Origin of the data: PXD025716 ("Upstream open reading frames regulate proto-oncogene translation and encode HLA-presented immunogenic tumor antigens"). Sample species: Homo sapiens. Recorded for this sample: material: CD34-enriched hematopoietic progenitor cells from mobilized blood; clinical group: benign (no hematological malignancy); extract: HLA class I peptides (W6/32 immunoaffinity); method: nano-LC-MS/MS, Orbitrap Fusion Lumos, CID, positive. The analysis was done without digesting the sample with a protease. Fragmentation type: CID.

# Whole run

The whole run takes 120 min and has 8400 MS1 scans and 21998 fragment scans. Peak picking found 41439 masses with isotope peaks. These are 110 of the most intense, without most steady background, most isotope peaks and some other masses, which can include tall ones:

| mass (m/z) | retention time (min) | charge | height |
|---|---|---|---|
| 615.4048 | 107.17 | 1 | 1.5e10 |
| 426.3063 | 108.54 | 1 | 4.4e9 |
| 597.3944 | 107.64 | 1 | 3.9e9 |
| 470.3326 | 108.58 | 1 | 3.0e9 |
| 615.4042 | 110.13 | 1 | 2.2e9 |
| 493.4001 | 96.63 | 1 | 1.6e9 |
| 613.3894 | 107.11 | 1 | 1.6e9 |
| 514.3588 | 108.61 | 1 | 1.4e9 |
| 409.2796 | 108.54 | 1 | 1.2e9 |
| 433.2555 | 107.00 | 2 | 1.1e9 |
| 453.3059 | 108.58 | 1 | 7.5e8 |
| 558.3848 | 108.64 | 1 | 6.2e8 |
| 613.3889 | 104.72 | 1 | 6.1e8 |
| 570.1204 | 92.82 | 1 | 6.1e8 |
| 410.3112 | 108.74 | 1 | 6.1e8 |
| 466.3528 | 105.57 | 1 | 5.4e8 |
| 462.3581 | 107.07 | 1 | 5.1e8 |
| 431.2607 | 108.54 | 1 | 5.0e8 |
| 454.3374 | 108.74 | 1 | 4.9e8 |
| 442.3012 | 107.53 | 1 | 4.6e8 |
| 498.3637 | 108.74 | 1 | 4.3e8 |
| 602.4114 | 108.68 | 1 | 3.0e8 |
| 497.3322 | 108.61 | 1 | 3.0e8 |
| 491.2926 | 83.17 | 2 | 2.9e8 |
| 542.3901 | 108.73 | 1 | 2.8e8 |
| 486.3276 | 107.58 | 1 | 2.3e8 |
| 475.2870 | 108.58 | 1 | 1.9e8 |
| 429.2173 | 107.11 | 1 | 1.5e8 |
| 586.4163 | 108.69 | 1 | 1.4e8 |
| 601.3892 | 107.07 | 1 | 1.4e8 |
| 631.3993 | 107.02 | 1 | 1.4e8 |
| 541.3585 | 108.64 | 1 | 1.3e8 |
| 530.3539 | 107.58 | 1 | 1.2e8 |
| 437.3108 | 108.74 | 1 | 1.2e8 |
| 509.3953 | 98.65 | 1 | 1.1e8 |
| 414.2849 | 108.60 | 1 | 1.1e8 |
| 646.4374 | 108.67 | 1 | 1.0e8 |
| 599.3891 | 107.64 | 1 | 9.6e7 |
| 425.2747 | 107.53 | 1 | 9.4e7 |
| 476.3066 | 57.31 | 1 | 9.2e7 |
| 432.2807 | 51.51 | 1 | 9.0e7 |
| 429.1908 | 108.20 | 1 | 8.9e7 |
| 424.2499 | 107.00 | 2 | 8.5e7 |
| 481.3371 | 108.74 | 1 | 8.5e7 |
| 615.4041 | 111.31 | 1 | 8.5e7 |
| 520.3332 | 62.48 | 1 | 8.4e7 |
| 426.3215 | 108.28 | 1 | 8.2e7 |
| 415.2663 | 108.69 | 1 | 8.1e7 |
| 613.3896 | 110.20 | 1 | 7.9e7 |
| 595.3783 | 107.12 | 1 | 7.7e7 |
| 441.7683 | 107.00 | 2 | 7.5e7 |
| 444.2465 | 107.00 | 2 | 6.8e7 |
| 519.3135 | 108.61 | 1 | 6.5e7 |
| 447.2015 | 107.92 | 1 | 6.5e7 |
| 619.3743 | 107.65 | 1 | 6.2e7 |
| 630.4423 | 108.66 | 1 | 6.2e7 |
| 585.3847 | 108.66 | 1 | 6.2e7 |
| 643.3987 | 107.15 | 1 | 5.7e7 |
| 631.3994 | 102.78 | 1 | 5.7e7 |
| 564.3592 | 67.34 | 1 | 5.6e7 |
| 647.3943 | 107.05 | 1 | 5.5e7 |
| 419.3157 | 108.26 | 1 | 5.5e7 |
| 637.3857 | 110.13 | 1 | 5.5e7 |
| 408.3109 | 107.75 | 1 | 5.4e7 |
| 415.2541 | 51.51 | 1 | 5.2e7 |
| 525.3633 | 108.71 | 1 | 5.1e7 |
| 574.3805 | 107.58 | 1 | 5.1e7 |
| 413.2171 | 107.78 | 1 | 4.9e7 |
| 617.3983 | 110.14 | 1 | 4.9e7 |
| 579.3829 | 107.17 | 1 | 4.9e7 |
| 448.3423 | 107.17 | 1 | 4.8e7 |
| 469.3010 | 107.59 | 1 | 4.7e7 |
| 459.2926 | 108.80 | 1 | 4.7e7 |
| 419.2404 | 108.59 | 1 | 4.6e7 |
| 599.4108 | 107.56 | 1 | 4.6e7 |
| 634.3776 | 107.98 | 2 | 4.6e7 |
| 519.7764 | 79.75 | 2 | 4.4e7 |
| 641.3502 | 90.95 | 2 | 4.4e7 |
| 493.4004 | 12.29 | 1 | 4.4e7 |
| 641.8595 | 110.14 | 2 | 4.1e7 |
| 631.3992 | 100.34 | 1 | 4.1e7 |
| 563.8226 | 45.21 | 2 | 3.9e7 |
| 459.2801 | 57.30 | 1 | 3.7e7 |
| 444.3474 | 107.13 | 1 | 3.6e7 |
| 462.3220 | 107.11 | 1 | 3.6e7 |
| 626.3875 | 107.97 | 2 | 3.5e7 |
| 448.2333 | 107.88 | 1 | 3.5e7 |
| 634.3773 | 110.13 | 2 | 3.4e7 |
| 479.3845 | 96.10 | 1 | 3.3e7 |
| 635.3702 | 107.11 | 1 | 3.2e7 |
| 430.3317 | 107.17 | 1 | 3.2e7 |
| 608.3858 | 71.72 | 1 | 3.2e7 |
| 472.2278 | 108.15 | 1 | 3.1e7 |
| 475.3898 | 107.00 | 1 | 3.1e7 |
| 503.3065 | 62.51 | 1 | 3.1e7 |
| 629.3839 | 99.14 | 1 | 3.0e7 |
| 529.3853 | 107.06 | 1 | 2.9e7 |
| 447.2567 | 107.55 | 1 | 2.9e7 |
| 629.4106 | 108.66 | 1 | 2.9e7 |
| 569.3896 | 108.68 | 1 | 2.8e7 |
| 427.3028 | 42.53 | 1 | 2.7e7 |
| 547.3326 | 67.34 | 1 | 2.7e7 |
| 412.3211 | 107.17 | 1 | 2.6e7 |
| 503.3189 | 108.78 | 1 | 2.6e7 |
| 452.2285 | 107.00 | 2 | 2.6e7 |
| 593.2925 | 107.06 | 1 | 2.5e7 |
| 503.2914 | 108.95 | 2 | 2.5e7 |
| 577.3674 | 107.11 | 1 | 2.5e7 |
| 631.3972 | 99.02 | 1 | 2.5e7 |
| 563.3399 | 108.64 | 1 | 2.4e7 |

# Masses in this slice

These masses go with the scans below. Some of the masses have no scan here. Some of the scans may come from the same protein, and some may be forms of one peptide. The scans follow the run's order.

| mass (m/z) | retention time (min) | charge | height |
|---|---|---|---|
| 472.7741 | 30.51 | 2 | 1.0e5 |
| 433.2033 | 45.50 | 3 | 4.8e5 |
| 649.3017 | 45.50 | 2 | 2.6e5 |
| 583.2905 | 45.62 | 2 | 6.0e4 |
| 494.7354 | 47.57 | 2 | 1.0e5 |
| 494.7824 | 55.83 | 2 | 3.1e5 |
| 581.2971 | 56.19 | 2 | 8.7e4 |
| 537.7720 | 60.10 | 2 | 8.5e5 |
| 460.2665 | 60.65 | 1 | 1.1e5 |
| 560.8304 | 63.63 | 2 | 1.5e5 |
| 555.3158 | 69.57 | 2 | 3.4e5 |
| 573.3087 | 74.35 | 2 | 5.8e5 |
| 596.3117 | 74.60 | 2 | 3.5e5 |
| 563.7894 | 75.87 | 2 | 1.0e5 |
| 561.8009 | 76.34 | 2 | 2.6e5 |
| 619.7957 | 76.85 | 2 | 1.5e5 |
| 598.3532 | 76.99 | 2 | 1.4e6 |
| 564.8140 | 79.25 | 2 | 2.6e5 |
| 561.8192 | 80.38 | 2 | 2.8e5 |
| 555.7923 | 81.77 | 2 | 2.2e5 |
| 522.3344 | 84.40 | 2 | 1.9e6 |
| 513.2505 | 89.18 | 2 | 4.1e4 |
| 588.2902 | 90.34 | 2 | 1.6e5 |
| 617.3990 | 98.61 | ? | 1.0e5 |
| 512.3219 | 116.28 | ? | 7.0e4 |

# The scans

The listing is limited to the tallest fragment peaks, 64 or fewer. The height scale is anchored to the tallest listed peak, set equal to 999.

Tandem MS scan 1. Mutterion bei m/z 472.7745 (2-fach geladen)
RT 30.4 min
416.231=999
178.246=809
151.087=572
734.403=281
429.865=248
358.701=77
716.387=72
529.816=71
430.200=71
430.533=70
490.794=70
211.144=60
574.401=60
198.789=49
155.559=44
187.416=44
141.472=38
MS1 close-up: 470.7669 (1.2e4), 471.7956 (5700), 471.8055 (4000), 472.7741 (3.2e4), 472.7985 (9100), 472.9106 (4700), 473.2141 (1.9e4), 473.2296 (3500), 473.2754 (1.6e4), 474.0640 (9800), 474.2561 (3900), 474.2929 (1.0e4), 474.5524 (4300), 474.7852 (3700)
Suggested sequence: unknown

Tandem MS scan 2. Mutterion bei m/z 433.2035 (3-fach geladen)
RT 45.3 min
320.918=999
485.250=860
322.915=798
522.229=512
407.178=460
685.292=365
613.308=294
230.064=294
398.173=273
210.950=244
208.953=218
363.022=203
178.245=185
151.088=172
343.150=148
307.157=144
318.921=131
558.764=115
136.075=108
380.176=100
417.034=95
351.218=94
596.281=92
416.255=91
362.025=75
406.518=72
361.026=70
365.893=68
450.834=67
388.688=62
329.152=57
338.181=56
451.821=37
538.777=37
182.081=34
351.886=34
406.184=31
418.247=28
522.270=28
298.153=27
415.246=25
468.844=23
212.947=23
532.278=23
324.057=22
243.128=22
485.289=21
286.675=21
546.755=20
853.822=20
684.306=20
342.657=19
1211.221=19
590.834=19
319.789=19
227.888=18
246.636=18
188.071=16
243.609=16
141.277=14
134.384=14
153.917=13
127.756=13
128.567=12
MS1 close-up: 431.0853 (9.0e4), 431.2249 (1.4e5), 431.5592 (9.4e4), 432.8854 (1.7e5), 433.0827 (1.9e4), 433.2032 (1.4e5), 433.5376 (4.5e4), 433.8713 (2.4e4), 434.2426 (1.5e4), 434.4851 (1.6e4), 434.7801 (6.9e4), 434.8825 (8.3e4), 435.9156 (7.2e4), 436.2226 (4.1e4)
Suggested sequence: RSYDYQFRY
Conf.: 99%
Source protein: WD and tetratricopeptide repeats protein 1 (WDTC1, Q8N5D0)
Fragment matches: 136.075 is immonium Y, 182.081 is y1, 243.128 is y3²⁺, 307.157 is y4²⁺, 338.181 is y2, 343.150 is b5²⁺, 380.176 is y5-NH3²⁺, 388.688 is y5²⁺, 398.173 is b6-H2O²⁺, 407.178 is b6²⁺, 485.250 is y3, 522.229 is b4, 558.764 is b8²⁺, 596.281 is y4-NH3, 613.308 is y4, 685.292 is b5

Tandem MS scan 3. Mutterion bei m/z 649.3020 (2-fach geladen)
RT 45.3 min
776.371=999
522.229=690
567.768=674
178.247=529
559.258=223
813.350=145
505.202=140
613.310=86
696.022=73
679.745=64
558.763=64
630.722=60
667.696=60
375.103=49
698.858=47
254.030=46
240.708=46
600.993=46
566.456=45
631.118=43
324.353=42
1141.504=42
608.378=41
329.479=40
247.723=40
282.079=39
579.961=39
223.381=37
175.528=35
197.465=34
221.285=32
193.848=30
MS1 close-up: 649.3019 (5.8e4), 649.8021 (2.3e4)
The same neutral mass as scan 2, in a different charge state and at about the same time. Recurring here: scan 2's b4, b8²⁺ and y4.
Suggested sequence: RSYDYQFRY
Conf.: 99%
Source protein: WD and tetratricopeptide repeats protein 1 (WDTC1, Q8N5D0)
Fragment matches: 505.202 is b4-NH3, 522.229 is b4, 558.763 is b8²⁺, 613.310 is y4, 776.371 is y5, 813.350 is b6

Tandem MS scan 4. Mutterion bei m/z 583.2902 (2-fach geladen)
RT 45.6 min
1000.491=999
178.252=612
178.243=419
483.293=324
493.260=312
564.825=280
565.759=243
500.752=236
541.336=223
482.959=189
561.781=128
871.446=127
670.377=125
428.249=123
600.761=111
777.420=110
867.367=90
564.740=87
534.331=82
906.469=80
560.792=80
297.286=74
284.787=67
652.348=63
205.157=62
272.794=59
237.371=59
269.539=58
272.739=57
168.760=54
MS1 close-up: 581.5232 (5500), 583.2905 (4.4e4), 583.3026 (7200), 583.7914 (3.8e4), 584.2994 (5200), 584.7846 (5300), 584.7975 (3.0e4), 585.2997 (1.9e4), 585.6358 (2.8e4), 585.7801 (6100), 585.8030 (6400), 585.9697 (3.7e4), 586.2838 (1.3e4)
Suggested sequence: KVAELENSEF
Conf.: 99%
Source protein: Lymphocyte function-associated antigen 3 (CD58, P19256)
Fragment matches: 428.249 is b4, 500.752 is b9²⁺, 541.336 is b5, 670.377 is b6, 867.367 is y7, 871.446 is b8, 1000.491 is b9

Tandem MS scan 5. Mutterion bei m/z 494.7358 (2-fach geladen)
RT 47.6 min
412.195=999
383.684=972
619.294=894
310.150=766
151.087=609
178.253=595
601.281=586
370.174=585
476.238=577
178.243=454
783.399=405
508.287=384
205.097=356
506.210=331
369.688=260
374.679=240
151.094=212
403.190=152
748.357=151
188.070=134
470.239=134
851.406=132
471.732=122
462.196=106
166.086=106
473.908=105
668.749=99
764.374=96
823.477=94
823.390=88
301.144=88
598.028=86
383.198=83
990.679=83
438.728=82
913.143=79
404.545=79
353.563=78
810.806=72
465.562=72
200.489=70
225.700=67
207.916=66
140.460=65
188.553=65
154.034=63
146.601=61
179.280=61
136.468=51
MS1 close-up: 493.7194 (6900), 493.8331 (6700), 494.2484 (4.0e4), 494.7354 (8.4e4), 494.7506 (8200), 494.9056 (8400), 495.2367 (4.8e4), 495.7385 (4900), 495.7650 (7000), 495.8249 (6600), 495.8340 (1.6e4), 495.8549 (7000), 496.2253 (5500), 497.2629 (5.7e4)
Suggested sequence: HSGSHLFGF
Conf.: 99%
Source protein: Endothelial transcription factor GATA-2 (GATA2, P23769)
Fragment matches: 166.086 is y1, 205.097 is y2-H2O, 301.144 is b6-H2O²⁺, 310.150 is b6²⁺, 370.174 is y3, 374.679 is b7-H2O²⁺, 383.684 is b7²⁺, 403.190 is b8-H2O²⁺, 412.195 is b8²⁺, 506.210 is b5, 601.281 is b6-H2O, 619.294 is b6, 748.357 is b7-H2O, 764.374 is y7, 823.390 is b8, 851.406 is y8

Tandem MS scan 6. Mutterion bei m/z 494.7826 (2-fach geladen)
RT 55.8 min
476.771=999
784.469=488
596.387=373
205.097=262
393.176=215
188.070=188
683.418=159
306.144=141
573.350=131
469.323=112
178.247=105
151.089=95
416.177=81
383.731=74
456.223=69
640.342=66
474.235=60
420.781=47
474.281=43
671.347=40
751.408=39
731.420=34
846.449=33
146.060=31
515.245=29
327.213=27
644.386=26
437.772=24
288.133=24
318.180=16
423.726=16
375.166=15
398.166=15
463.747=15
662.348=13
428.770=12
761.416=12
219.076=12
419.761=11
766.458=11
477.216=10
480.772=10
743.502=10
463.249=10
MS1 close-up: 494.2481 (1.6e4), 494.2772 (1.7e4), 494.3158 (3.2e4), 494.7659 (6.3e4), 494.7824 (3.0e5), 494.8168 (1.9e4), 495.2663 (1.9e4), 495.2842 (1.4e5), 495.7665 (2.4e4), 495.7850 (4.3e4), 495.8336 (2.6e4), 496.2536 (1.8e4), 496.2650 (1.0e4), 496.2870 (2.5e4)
Suggested sequence: RAVGLVSTW
Conf.: 99%
Source protein: FYVE, RhoGEF and PH domain-containing protein 3 (FGD3, Q5JSP0)
Fragment matches: 205.097 is y1, 288.133 is y2-H2O, 306.144 is y2, 327.213 is b3, 375.166 is y3-H2O, 383.731 is b8-H2O²⁺, 393.176 is y3, 474.235 is y4-H2O, 596.387 is b6, 662.348 is y6, 683.418 is b7, 761.416 is y7, 766.458 is b8-H2O, 784.469 is b8
Probable second peptide in the scan: AADSAVRLW/2 at m/z 494.76, with 318.180 is y2, 416.177 is b5, 474.281 is y3, 515.245 is b6, 573.350 is y4, 644.386 is y5, 671.347 is b7, 731.420 is y6, 846.449 is y7

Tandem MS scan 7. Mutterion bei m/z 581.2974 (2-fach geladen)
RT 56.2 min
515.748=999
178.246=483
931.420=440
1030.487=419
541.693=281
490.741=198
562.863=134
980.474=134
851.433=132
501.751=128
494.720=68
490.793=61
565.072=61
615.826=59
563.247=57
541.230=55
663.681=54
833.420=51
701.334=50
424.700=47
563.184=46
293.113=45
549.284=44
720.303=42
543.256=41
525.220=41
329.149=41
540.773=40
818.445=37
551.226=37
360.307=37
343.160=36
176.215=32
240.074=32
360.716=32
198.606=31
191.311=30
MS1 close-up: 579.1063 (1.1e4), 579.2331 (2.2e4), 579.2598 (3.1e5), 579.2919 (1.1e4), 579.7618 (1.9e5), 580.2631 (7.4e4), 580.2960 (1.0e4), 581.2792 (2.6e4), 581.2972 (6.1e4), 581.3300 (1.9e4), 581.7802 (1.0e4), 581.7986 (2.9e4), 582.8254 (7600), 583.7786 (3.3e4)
Suggested sequence: no reliable match

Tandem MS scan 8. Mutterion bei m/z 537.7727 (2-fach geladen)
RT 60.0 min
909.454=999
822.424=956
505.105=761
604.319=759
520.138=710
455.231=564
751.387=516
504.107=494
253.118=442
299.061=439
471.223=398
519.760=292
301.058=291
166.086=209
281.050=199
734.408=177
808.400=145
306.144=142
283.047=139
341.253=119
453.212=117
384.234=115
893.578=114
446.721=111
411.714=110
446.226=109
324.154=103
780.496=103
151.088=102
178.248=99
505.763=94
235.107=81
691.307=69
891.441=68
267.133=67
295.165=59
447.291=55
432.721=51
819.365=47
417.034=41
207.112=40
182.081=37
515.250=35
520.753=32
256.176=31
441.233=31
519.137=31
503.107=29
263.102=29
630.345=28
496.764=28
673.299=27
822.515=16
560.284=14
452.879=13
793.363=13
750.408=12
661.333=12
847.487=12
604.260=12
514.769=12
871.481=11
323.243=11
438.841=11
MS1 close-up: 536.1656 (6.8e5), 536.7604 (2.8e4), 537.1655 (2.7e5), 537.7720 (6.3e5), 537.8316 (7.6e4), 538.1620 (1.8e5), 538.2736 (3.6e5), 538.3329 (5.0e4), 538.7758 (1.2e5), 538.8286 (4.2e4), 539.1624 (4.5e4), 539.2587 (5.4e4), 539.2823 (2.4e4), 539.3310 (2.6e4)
Suggested sequence: RVQGYFASF
Conf.: 99%
Source protein: E3 ubiquitin-protein ligase RNF213 (RNF213, Q63HN8)
Fragment matches: 166.086 is y1, 235.107 is y2-H2O, 253.118 is y2, 256.176 is b2, 306.144 is y3-H2O, 324.154 is y3, 384.234 is b3, 411.714 is b7²⁺, 446.226 is b8-H2O²⁺, 446.721 is b8-NH3²⁺, 453.212 is y4-H2O, 455.231 is b8²⁺, 471.223 is y4, 604.319 is b5, 673.299 is y6-H2O, 691.307 is y6, 751.387 is b6, 819.365 is y7, 822.424 is b7, 891.441 is b8-H2O, 909.454 is b8

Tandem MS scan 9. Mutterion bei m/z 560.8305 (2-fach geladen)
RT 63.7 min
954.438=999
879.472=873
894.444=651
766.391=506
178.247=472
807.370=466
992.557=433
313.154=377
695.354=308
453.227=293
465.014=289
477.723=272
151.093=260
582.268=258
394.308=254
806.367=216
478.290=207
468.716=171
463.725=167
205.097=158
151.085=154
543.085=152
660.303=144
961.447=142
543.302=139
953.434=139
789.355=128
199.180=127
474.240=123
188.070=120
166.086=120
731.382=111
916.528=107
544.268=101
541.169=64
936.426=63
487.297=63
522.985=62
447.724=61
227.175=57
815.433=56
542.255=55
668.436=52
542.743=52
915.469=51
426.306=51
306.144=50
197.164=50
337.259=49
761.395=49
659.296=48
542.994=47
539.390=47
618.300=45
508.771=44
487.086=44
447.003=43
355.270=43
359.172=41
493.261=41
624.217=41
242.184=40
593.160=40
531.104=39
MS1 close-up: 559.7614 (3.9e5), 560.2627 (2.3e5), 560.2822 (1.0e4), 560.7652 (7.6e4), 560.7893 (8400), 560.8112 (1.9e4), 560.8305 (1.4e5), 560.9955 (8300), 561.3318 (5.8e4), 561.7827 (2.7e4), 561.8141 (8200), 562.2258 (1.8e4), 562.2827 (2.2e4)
Suggested sequence: KILAIEMRF
Conf.: 99%
Source protein: E3 ubiquitin-protein ligase RNF213 (RNF213, Q63HN8)
Fragment matches: 166.086 is y1, 242.184 is b2, 337.259 is b3-H2O, 355.270 is b3, 426.306 is b4, 453.227 is y3, 478.290 is b8²⁺, 539.390 is b5, 582.268 is y4, 668.436 is b6, 695.354 is y5, 766.391 is y6, 879.472 is y7, 992.557 is y8
Probable second peptide in the scan: ASKEQDFFF/2 at m/z 559.76, with 313.154 is y2, 544.268 is b5, 659.296 is b6, 806.367 is b7, 953.434 is b8

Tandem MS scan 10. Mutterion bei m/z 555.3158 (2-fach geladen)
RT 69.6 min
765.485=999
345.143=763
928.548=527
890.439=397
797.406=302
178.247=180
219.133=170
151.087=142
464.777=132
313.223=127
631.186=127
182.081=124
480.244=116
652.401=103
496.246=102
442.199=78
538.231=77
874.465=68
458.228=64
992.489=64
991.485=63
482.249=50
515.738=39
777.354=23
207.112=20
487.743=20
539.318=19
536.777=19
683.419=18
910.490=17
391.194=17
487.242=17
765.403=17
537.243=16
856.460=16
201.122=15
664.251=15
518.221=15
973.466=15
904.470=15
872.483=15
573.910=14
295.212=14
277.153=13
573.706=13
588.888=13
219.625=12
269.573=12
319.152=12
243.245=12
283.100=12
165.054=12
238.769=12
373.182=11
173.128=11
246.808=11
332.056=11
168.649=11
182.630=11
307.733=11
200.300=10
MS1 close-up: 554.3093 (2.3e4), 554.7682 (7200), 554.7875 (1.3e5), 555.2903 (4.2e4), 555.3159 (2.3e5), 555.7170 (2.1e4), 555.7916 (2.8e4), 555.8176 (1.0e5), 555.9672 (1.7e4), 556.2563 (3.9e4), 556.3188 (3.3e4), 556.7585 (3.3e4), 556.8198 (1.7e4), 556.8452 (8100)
Suggested sequence: KALPELIYY
Conf.: 99%
Source protein: Importin-9 (IPO9, Q96P70)
Fragment matches: 182.081 is y1, 277.153 is int(IY), 295.212 is b3-H2O, 313.223 is b3, 345.143 is y2, 458.228 is y3, 464.777 is b8²⁺, 539.318 is b5, 652.401 is b6, 765.485 is b7, 797.406 is y6, 910.490 is y7, 928.548 is b8

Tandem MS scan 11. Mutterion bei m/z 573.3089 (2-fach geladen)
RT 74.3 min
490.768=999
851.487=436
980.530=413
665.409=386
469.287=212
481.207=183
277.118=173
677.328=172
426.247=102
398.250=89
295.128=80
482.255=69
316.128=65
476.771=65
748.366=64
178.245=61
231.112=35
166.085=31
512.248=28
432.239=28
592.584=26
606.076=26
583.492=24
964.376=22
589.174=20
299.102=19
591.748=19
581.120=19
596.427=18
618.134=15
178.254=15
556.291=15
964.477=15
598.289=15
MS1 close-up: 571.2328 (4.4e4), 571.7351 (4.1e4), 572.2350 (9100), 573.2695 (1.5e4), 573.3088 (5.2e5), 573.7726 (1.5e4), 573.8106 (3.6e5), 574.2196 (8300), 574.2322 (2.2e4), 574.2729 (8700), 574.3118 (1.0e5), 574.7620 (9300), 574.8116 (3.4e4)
Suggested sequence: RLQAPVWEF
Conf.: 99%
Source protein: Bis(monoacylglycero)phosphate synthase CLN5 (CLN5, O75503)
Fragment matches: 166.085 is y1, 277.118 is y2-H2O, 295.128 is y2, 316.128 is int(WE), 398.250 is b3, 426.247 is b7²⁺, 469.287 is b4, 481.207 is y3, 482.255 is b8-NH3²⁺, 490.768 is b8²⁺, 512.248 is int(PVWE), 665.409 is b6, 677.328 is y5, 748.366 is y6, 851.487 is b7, 980.530 is b8

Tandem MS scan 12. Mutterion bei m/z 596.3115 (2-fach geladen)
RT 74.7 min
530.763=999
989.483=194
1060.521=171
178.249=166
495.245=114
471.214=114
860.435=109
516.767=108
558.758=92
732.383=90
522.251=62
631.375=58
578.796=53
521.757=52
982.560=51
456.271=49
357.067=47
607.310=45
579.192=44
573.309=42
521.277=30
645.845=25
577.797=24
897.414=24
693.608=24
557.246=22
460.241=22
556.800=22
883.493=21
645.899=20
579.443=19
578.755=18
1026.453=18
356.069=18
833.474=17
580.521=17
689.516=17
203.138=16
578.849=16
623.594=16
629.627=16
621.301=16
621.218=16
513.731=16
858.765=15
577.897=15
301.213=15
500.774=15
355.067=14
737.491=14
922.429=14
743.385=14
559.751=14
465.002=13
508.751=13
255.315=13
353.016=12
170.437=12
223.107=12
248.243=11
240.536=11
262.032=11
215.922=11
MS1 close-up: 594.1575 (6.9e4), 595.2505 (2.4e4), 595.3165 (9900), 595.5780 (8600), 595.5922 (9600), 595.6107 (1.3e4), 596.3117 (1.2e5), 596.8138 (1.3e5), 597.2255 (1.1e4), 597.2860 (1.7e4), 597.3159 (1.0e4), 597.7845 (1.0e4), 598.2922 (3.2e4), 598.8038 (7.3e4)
Suggested sequence: RLWEFQEAI
Conf.: 99%
Source protein: Protein PML (PML, P29590)
Fragment matches: 203.138 is y2, 456.271 is b3, 460.241 is y4, 495.245 is b7²⁺, 521.757 is b8-H2O²⁺, 522.251 is b8-NH3²⁺, 530.763 is b8²⁺, 607.310 is y5, 732.383 is b5, 860.435 is b6, 922.429 is y7, 989.483 is b7, 1060.521 is b8

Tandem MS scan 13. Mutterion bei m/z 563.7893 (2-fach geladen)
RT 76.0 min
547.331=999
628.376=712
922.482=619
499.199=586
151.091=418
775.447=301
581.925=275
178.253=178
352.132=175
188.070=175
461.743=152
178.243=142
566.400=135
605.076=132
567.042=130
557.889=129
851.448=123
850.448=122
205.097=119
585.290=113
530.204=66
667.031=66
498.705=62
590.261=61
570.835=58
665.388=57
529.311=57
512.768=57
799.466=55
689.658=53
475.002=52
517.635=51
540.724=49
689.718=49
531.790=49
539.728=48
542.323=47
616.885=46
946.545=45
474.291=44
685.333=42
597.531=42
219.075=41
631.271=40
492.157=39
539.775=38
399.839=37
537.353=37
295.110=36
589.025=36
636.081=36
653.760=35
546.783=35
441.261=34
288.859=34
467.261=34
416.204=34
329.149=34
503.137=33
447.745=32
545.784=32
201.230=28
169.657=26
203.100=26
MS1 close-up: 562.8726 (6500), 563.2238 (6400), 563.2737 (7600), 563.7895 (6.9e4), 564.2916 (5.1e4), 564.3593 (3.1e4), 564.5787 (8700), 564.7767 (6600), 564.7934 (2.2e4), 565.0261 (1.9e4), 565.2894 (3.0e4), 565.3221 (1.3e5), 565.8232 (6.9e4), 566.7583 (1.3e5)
Suggested sequence: RSLTAVFM(ox)W
Conf.: 99%
Source protein: Equilibrative nucleoside transporter 1 (SLC29A1, Q99808)
Fragment matches: 205.097 is y1, 352.132 is y2, 461.743 is b8²⁺, 499.199 is y3, 529.311 is b5, 531.790 is p-CH4SO²⁺, 628.376 is b6, 775.447 is b7, 922.482 is b8

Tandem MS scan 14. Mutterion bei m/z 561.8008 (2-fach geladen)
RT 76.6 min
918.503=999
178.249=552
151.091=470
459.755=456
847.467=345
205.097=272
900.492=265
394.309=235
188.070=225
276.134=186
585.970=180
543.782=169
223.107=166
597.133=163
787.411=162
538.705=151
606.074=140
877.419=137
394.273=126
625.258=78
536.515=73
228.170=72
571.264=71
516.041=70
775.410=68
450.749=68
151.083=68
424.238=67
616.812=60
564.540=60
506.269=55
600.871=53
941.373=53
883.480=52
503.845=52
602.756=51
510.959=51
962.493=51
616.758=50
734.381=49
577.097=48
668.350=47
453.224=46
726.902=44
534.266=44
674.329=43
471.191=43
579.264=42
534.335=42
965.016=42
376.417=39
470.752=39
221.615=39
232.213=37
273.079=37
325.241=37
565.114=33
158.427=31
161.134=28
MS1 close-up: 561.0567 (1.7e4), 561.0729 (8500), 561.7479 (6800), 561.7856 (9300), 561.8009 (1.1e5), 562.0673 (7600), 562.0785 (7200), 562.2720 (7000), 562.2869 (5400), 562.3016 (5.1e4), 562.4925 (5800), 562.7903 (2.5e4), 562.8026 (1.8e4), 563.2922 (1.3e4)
Suggested sequence: HTAPVLDIAW
Conf.: 90%
Source protein: Coronin-1A (CORO1A, P31146)
Fragment matches: 205.097 is y1, 276.134 is y2, 424.238 is b8²⁺, 450.749 is b9-H2O²⁺, 459.755 is b9²⁺, 506.269 is b5, 734.381 is b7, 847.467 is b8, 900.492 is b9-H2O, 918.503 is b9

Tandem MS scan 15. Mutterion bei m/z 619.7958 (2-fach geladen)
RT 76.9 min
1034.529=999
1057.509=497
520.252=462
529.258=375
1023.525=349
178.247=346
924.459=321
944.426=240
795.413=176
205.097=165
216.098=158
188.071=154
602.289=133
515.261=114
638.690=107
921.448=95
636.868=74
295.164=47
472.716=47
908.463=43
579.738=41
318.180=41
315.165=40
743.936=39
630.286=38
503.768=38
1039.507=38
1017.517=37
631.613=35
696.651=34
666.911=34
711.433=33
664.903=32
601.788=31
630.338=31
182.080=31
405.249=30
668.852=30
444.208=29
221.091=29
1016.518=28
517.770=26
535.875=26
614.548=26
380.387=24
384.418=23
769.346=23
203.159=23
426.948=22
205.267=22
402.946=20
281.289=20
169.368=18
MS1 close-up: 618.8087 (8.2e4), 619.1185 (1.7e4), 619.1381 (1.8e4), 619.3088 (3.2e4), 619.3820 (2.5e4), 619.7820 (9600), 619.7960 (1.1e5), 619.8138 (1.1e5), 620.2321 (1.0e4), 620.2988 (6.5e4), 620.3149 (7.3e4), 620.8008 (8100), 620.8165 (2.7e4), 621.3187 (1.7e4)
Suggested sequence: NTDFRYFIY
Conf.: 85%
Source protein: Probable G-protein coupled receptor 174 (GPR174, Q9BXC1)
Fragment matches: 182.080 is y1, 216.098 is b2, 295.164 is y2, 472.716 is b7²⁺, 520.252 is b8-H2O²⁺, 529.258 is b8²⁺, 908.463 is y6, 944.426 is b7, 1057.509 is b8
Probable second peptide in the scan: SQVEWKYIW/2 at m/z 619.81, with 205.097 is y1, 315.165 is b3, 318.180 is y2, 444.208 is b4, 630.286 is b5, 795.413 is y5, 921.448 is b7, 924.459 is y6, 1023.525 is y7, 1034.529 is b8

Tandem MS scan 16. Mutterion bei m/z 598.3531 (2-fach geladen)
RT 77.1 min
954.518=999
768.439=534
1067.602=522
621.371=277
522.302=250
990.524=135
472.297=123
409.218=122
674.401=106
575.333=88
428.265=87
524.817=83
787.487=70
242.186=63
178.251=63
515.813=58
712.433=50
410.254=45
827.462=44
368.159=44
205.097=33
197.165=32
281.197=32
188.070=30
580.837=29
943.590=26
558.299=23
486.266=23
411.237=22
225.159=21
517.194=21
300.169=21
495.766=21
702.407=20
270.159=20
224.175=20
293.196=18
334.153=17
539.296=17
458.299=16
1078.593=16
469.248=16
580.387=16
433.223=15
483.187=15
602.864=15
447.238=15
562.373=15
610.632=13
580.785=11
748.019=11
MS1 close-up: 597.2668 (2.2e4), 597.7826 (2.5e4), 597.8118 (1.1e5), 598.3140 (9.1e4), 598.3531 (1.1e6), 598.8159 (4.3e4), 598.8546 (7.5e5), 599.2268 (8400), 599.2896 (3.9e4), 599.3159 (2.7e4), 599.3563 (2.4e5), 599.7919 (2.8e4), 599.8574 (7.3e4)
Suggested sequence: KLWFVIRSF
Conf.: 99%
Source protein: Histidine decarboxylase (HDC, P19113)
Fragment matches: 224.175 is b2-H2O, 225.159 is b2-NH3, 242.186 is b2, 300.169 is int(LW), 334.153 is int(WF), 409.218 is y3, 410.254 is b3-H2O, 411.237 is b3-NH3, 428.265 is b3, 433.223 is int(WFV), 447.238 is int(LWF), 469.248 is y7-NH3²⁺, 472.297 is b7²⁺, 515.813 is b8²⁺, 522.302 is y4, 575.333 is b4, 621.371 is y5, 674.401 is b5, 768.439 is y6, 787.487 is b6, 943.590 is b7, 954.518 is y7, 1067.602 is y8
Probable second peptide in the scan: RVTEILDYW/2 at m/z 597.81, with 205.097 is y1, 368.159 is y2, 483.187 is y3, 486.266 is b4, 712.433 is b6, 827.462 is b7, 990.524 is b8

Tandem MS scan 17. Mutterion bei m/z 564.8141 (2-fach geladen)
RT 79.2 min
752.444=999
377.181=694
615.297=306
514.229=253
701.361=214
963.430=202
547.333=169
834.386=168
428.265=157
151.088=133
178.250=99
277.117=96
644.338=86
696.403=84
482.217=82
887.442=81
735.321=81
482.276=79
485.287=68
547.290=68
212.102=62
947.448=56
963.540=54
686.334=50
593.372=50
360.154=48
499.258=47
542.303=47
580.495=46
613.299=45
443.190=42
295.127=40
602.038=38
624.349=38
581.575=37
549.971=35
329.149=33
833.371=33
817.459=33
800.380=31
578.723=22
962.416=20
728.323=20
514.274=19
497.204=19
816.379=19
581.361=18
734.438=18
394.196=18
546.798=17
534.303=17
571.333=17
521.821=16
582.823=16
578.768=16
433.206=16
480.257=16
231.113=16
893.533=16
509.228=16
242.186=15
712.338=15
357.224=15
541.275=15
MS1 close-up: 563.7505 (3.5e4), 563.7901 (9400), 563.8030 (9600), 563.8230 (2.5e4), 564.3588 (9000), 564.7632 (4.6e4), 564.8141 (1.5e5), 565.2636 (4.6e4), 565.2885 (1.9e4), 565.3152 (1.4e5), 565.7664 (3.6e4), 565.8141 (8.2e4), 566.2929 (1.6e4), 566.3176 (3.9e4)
Suggested sequence: KLWGPGLPNF
Conf.: 99%
Source protein: Protein PML (PML, P29590)
Fragment matches: 212.102 is int(PN), 242.186 is b2, 360.154 is y3-NH3, 377.181 is y3, 428.265 is b3, 482.276 is b9²⁺, 485.287 is b4, 547.290 is y5, 644.338 is y6, 701.361 is y7, 734.438 is b7-H2O, 752.444 is b7, 887.442 is y8, 963.540 is b9

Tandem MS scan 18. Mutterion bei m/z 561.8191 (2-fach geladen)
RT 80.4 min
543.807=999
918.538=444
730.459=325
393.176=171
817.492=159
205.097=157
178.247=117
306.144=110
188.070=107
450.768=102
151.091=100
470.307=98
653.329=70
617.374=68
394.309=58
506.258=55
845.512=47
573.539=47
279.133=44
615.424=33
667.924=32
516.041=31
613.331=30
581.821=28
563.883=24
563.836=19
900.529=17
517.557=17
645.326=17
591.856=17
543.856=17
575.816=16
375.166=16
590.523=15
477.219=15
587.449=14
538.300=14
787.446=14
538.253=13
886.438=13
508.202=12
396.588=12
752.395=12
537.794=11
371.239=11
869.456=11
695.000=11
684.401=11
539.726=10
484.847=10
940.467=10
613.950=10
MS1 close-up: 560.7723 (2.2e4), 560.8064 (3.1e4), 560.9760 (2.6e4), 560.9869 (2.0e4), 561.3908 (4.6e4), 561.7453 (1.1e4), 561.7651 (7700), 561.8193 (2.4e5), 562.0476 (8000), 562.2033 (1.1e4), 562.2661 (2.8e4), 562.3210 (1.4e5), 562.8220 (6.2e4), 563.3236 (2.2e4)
Suggested sequence: RITVFLSTW
Conf.: 99%
Source protein: E3 ubiquitin-protein ligase RNF213 (RNF213, Q63HN8)
Fragment matches: 205.097 is y1, 306.144 is y2, 371.239 is b3, 375.166 is y3-H2O, 393.176 is y3, 450.768 is b8-H2O²⁺, 470.307 is b4, 506.258 is y4, 617.374 is b5, 653.329 is y5, 730.459 is b6, 752.395 is y6, 817.492 is b7, 900.529 is b8-H2O, 918.538 is b8

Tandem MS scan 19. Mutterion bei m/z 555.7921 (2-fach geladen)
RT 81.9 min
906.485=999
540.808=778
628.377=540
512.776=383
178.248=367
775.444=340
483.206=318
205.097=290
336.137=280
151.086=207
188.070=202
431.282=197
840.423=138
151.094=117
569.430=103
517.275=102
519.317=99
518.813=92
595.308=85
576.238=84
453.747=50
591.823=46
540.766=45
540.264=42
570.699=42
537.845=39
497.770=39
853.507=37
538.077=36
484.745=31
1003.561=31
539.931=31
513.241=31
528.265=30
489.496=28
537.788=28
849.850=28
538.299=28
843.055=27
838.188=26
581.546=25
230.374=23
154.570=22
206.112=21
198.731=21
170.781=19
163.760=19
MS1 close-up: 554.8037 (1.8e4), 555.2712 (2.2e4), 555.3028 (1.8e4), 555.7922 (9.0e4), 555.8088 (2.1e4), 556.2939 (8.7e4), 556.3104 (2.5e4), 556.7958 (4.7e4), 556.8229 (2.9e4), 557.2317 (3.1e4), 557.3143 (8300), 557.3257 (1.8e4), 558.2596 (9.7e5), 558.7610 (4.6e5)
Against scan 13, this peptide measures about 15.99 Da lighter. The peaks in common include scan 13's b6, b7 and y1. Shifted by that mass, divided by the ion's charge: scan 13's b8 to 906.485, b8²⁺ to 453.747, y2 to 336.137, y3 to 483.206.
Suggested sequence: RSLTAVFMW
Conf.: 90%
Source protein: Equilibrative nucleoside transporter 1 (SLC29A1, Q99808)
Fragment matches: 205.097 is y1, 336.137 is y2, 453.747 is b8²⁺, 483.206 is y3, 628.377 is b6, 775.444 is b7, 906.485 is b8

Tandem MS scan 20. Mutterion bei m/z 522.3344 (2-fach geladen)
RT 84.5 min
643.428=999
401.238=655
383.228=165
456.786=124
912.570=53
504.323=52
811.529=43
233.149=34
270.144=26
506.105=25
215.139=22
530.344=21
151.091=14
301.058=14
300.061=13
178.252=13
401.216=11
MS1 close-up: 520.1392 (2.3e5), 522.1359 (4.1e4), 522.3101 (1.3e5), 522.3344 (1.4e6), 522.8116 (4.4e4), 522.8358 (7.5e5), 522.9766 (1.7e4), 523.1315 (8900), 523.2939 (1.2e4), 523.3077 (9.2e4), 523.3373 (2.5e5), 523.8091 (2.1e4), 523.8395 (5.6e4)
Suggested sequence: RLFLIPATI
Conf.: 99%
Source protein: Histidine decarboxylase (HDC, P19113)
Fragment matches: 215.139 is y2-H2O, 233.149 is y2, 270.144 is int(PAT), 383.228 is y4-H2O, 401.238 is y4, 456.786 is b8²⁺, 530.344 is b4, 643.428 is b5, 912.570 is b8

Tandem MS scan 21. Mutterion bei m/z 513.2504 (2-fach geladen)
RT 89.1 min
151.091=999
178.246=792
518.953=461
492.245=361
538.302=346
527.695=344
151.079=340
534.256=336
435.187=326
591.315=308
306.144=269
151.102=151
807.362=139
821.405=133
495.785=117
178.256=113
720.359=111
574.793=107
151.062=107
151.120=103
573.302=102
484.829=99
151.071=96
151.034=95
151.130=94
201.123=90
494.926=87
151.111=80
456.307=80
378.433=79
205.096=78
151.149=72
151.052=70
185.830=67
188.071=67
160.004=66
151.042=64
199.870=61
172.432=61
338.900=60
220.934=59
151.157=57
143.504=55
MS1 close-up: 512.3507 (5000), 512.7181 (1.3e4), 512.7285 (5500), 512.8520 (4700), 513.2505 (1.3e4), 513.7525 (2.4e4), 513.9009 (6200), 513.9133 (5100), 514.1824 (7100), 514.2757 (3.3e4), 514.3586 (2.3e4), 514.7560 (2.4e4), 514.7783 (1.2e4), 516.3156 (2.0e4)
Suggested sequence: SLFGSVETW
Conf.: 60%
Also possible: YAASVVETW (30%)
Fragment matches for the leading candidate: 201.123 is b2, 205.096 is y1, 306.144 is y2, 435.187 is y3, 492.245 is b5, 534.256 is y4, 573.302 is b6-H2O, 591.315 is b6, 720.359 is b7, 807.362 is y7-H2O, 821.405 is b8

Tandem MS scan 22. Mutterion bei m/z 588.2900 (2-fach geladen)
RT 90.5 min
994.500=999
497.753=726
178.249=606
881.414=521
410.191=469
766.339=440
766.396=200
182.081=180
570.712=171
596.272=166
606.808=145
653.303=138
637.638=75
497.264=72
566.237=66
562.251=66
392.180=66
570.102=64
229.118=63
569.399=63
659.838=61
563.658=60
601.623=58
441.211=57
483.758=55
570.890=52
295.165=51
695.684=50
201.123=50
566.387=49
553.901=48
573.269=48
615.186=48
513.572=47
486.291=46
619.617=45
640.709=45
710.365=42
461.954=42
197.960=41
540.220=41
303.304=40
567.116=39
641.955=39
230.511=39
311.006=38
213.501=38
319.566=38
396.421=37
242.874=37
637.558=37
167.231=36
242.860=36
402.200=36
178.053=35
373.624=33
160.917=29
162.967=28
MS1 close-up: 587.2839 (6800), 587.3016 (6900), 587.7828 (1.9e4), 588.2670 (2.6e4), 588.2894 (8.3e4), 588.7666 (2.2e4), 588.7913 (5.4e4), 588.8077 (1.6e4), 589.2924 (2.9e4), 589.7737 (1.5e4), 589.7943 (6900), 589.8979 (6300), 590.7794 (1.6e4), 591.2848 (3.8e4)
Suggested sequence: HTDWLLDLY
Conf.: 99%
Source protein: SMC5-SMC6 complex localization factor protein 1 (SLF1, Q9BQI6)
Fragment matches: 182.081 is y1, 201.123 is int(LD-CO), 229.118 is int(LD), 295.165 is y2, 392.180 is y3-H2O, 410.191 is y3, 441.211 is b7²⁺, 497.753 is b8²⁺, 540.220 is b4, 653.303 is b5, 881.414 is b7, 994.500 is b8

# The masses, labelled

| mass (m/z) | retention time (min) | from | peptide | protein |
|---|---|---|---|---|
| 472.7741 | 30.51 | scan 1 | not assigned | - |
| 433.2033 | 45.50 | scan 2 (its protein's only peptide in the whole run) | RSYDYQFRY | WDTC1 (rests on one peptide) |
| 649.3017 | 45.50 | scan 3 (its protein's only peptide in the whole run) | RSYDYQFRY | WDTC1 (rests on one peptide) |
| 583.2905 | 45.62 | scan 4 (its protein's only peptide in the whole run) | KVAELENSEF | CD58 (rests on one peptide) |
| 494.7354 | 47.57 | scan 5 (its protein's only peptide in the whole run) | HSGSHLFGF | GATA2 (rests on one peptide) |
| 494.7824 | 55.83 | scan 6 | RAVGLVSTW | FGD3 |
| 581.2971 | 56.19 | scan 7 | not assigned | - |
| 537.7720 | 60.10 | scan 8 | RVQGYFASF | RNF213 |
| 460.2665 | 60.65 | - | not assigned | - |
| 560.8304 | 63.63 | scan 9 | KILAIEMRF | RNF213 |
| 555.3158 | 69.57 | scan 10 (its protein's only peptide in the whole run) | KALPELIYY | IPO9 (rests on one peptide) |
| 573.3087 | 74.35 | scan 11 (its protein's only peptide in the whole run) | RLQAPVWEF | CLN5 (rests on one peptide) |
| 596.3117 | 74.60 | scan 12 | RLWEFQEAI | PML |
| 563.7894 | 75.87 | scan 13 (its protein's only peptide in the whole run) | RSLTAVFM(ox)W | SLC29A1 (rests on one peptide) |
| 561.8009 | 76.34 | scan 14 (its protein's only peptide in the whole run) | HTAPVLDIAW | CORO1A (rests on one peptide) |
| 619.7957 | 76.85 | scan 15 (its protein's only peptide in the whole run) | NTDFRYFIY | GPR174 (rests on one peptide) |
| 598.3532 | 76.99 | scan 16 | KLWFVIRSF | HDC |
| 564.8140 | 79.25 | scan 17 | KLWGPGLPNF | PML |
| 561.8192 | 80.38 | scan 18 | RITVFLSTW | RNF213 |
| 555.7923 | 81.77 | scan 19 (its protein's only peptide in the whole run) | RSLTAVFMW | SLC29A1 (rests on one peptide) |
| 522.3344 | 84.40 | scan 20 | RLFLIPATI | HDC |
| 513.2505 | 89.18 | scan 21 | SLFGSVETW (uncertain) | - |
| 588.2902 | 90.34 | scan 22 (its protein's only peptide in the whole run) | HTDWLLDLY | SLF1 (rests on one peptide) |
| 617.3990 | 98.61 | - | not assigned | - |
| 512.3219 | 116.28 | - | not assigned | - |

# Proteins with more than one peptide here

- Scans 8, 9 and 18: 3 peptides of E3 ubiquitin-protein ligase RNF213 (RNF213, Q63HN8). These scans cover residues 2402-2410, 2927-2935 and 4828-4836 of its 5207 residues.
- Scans 12 and 17: 2 peptides of Protein PML (PML, P29590). These scans cover residues 678-687 and 696-704 of its 882 residues.
- Scans 16 and 20: 2 peptides of Histidine decarboxylase (HDC, P19113). These scans cover residues 361-369 and 432-440 of its 662 residues.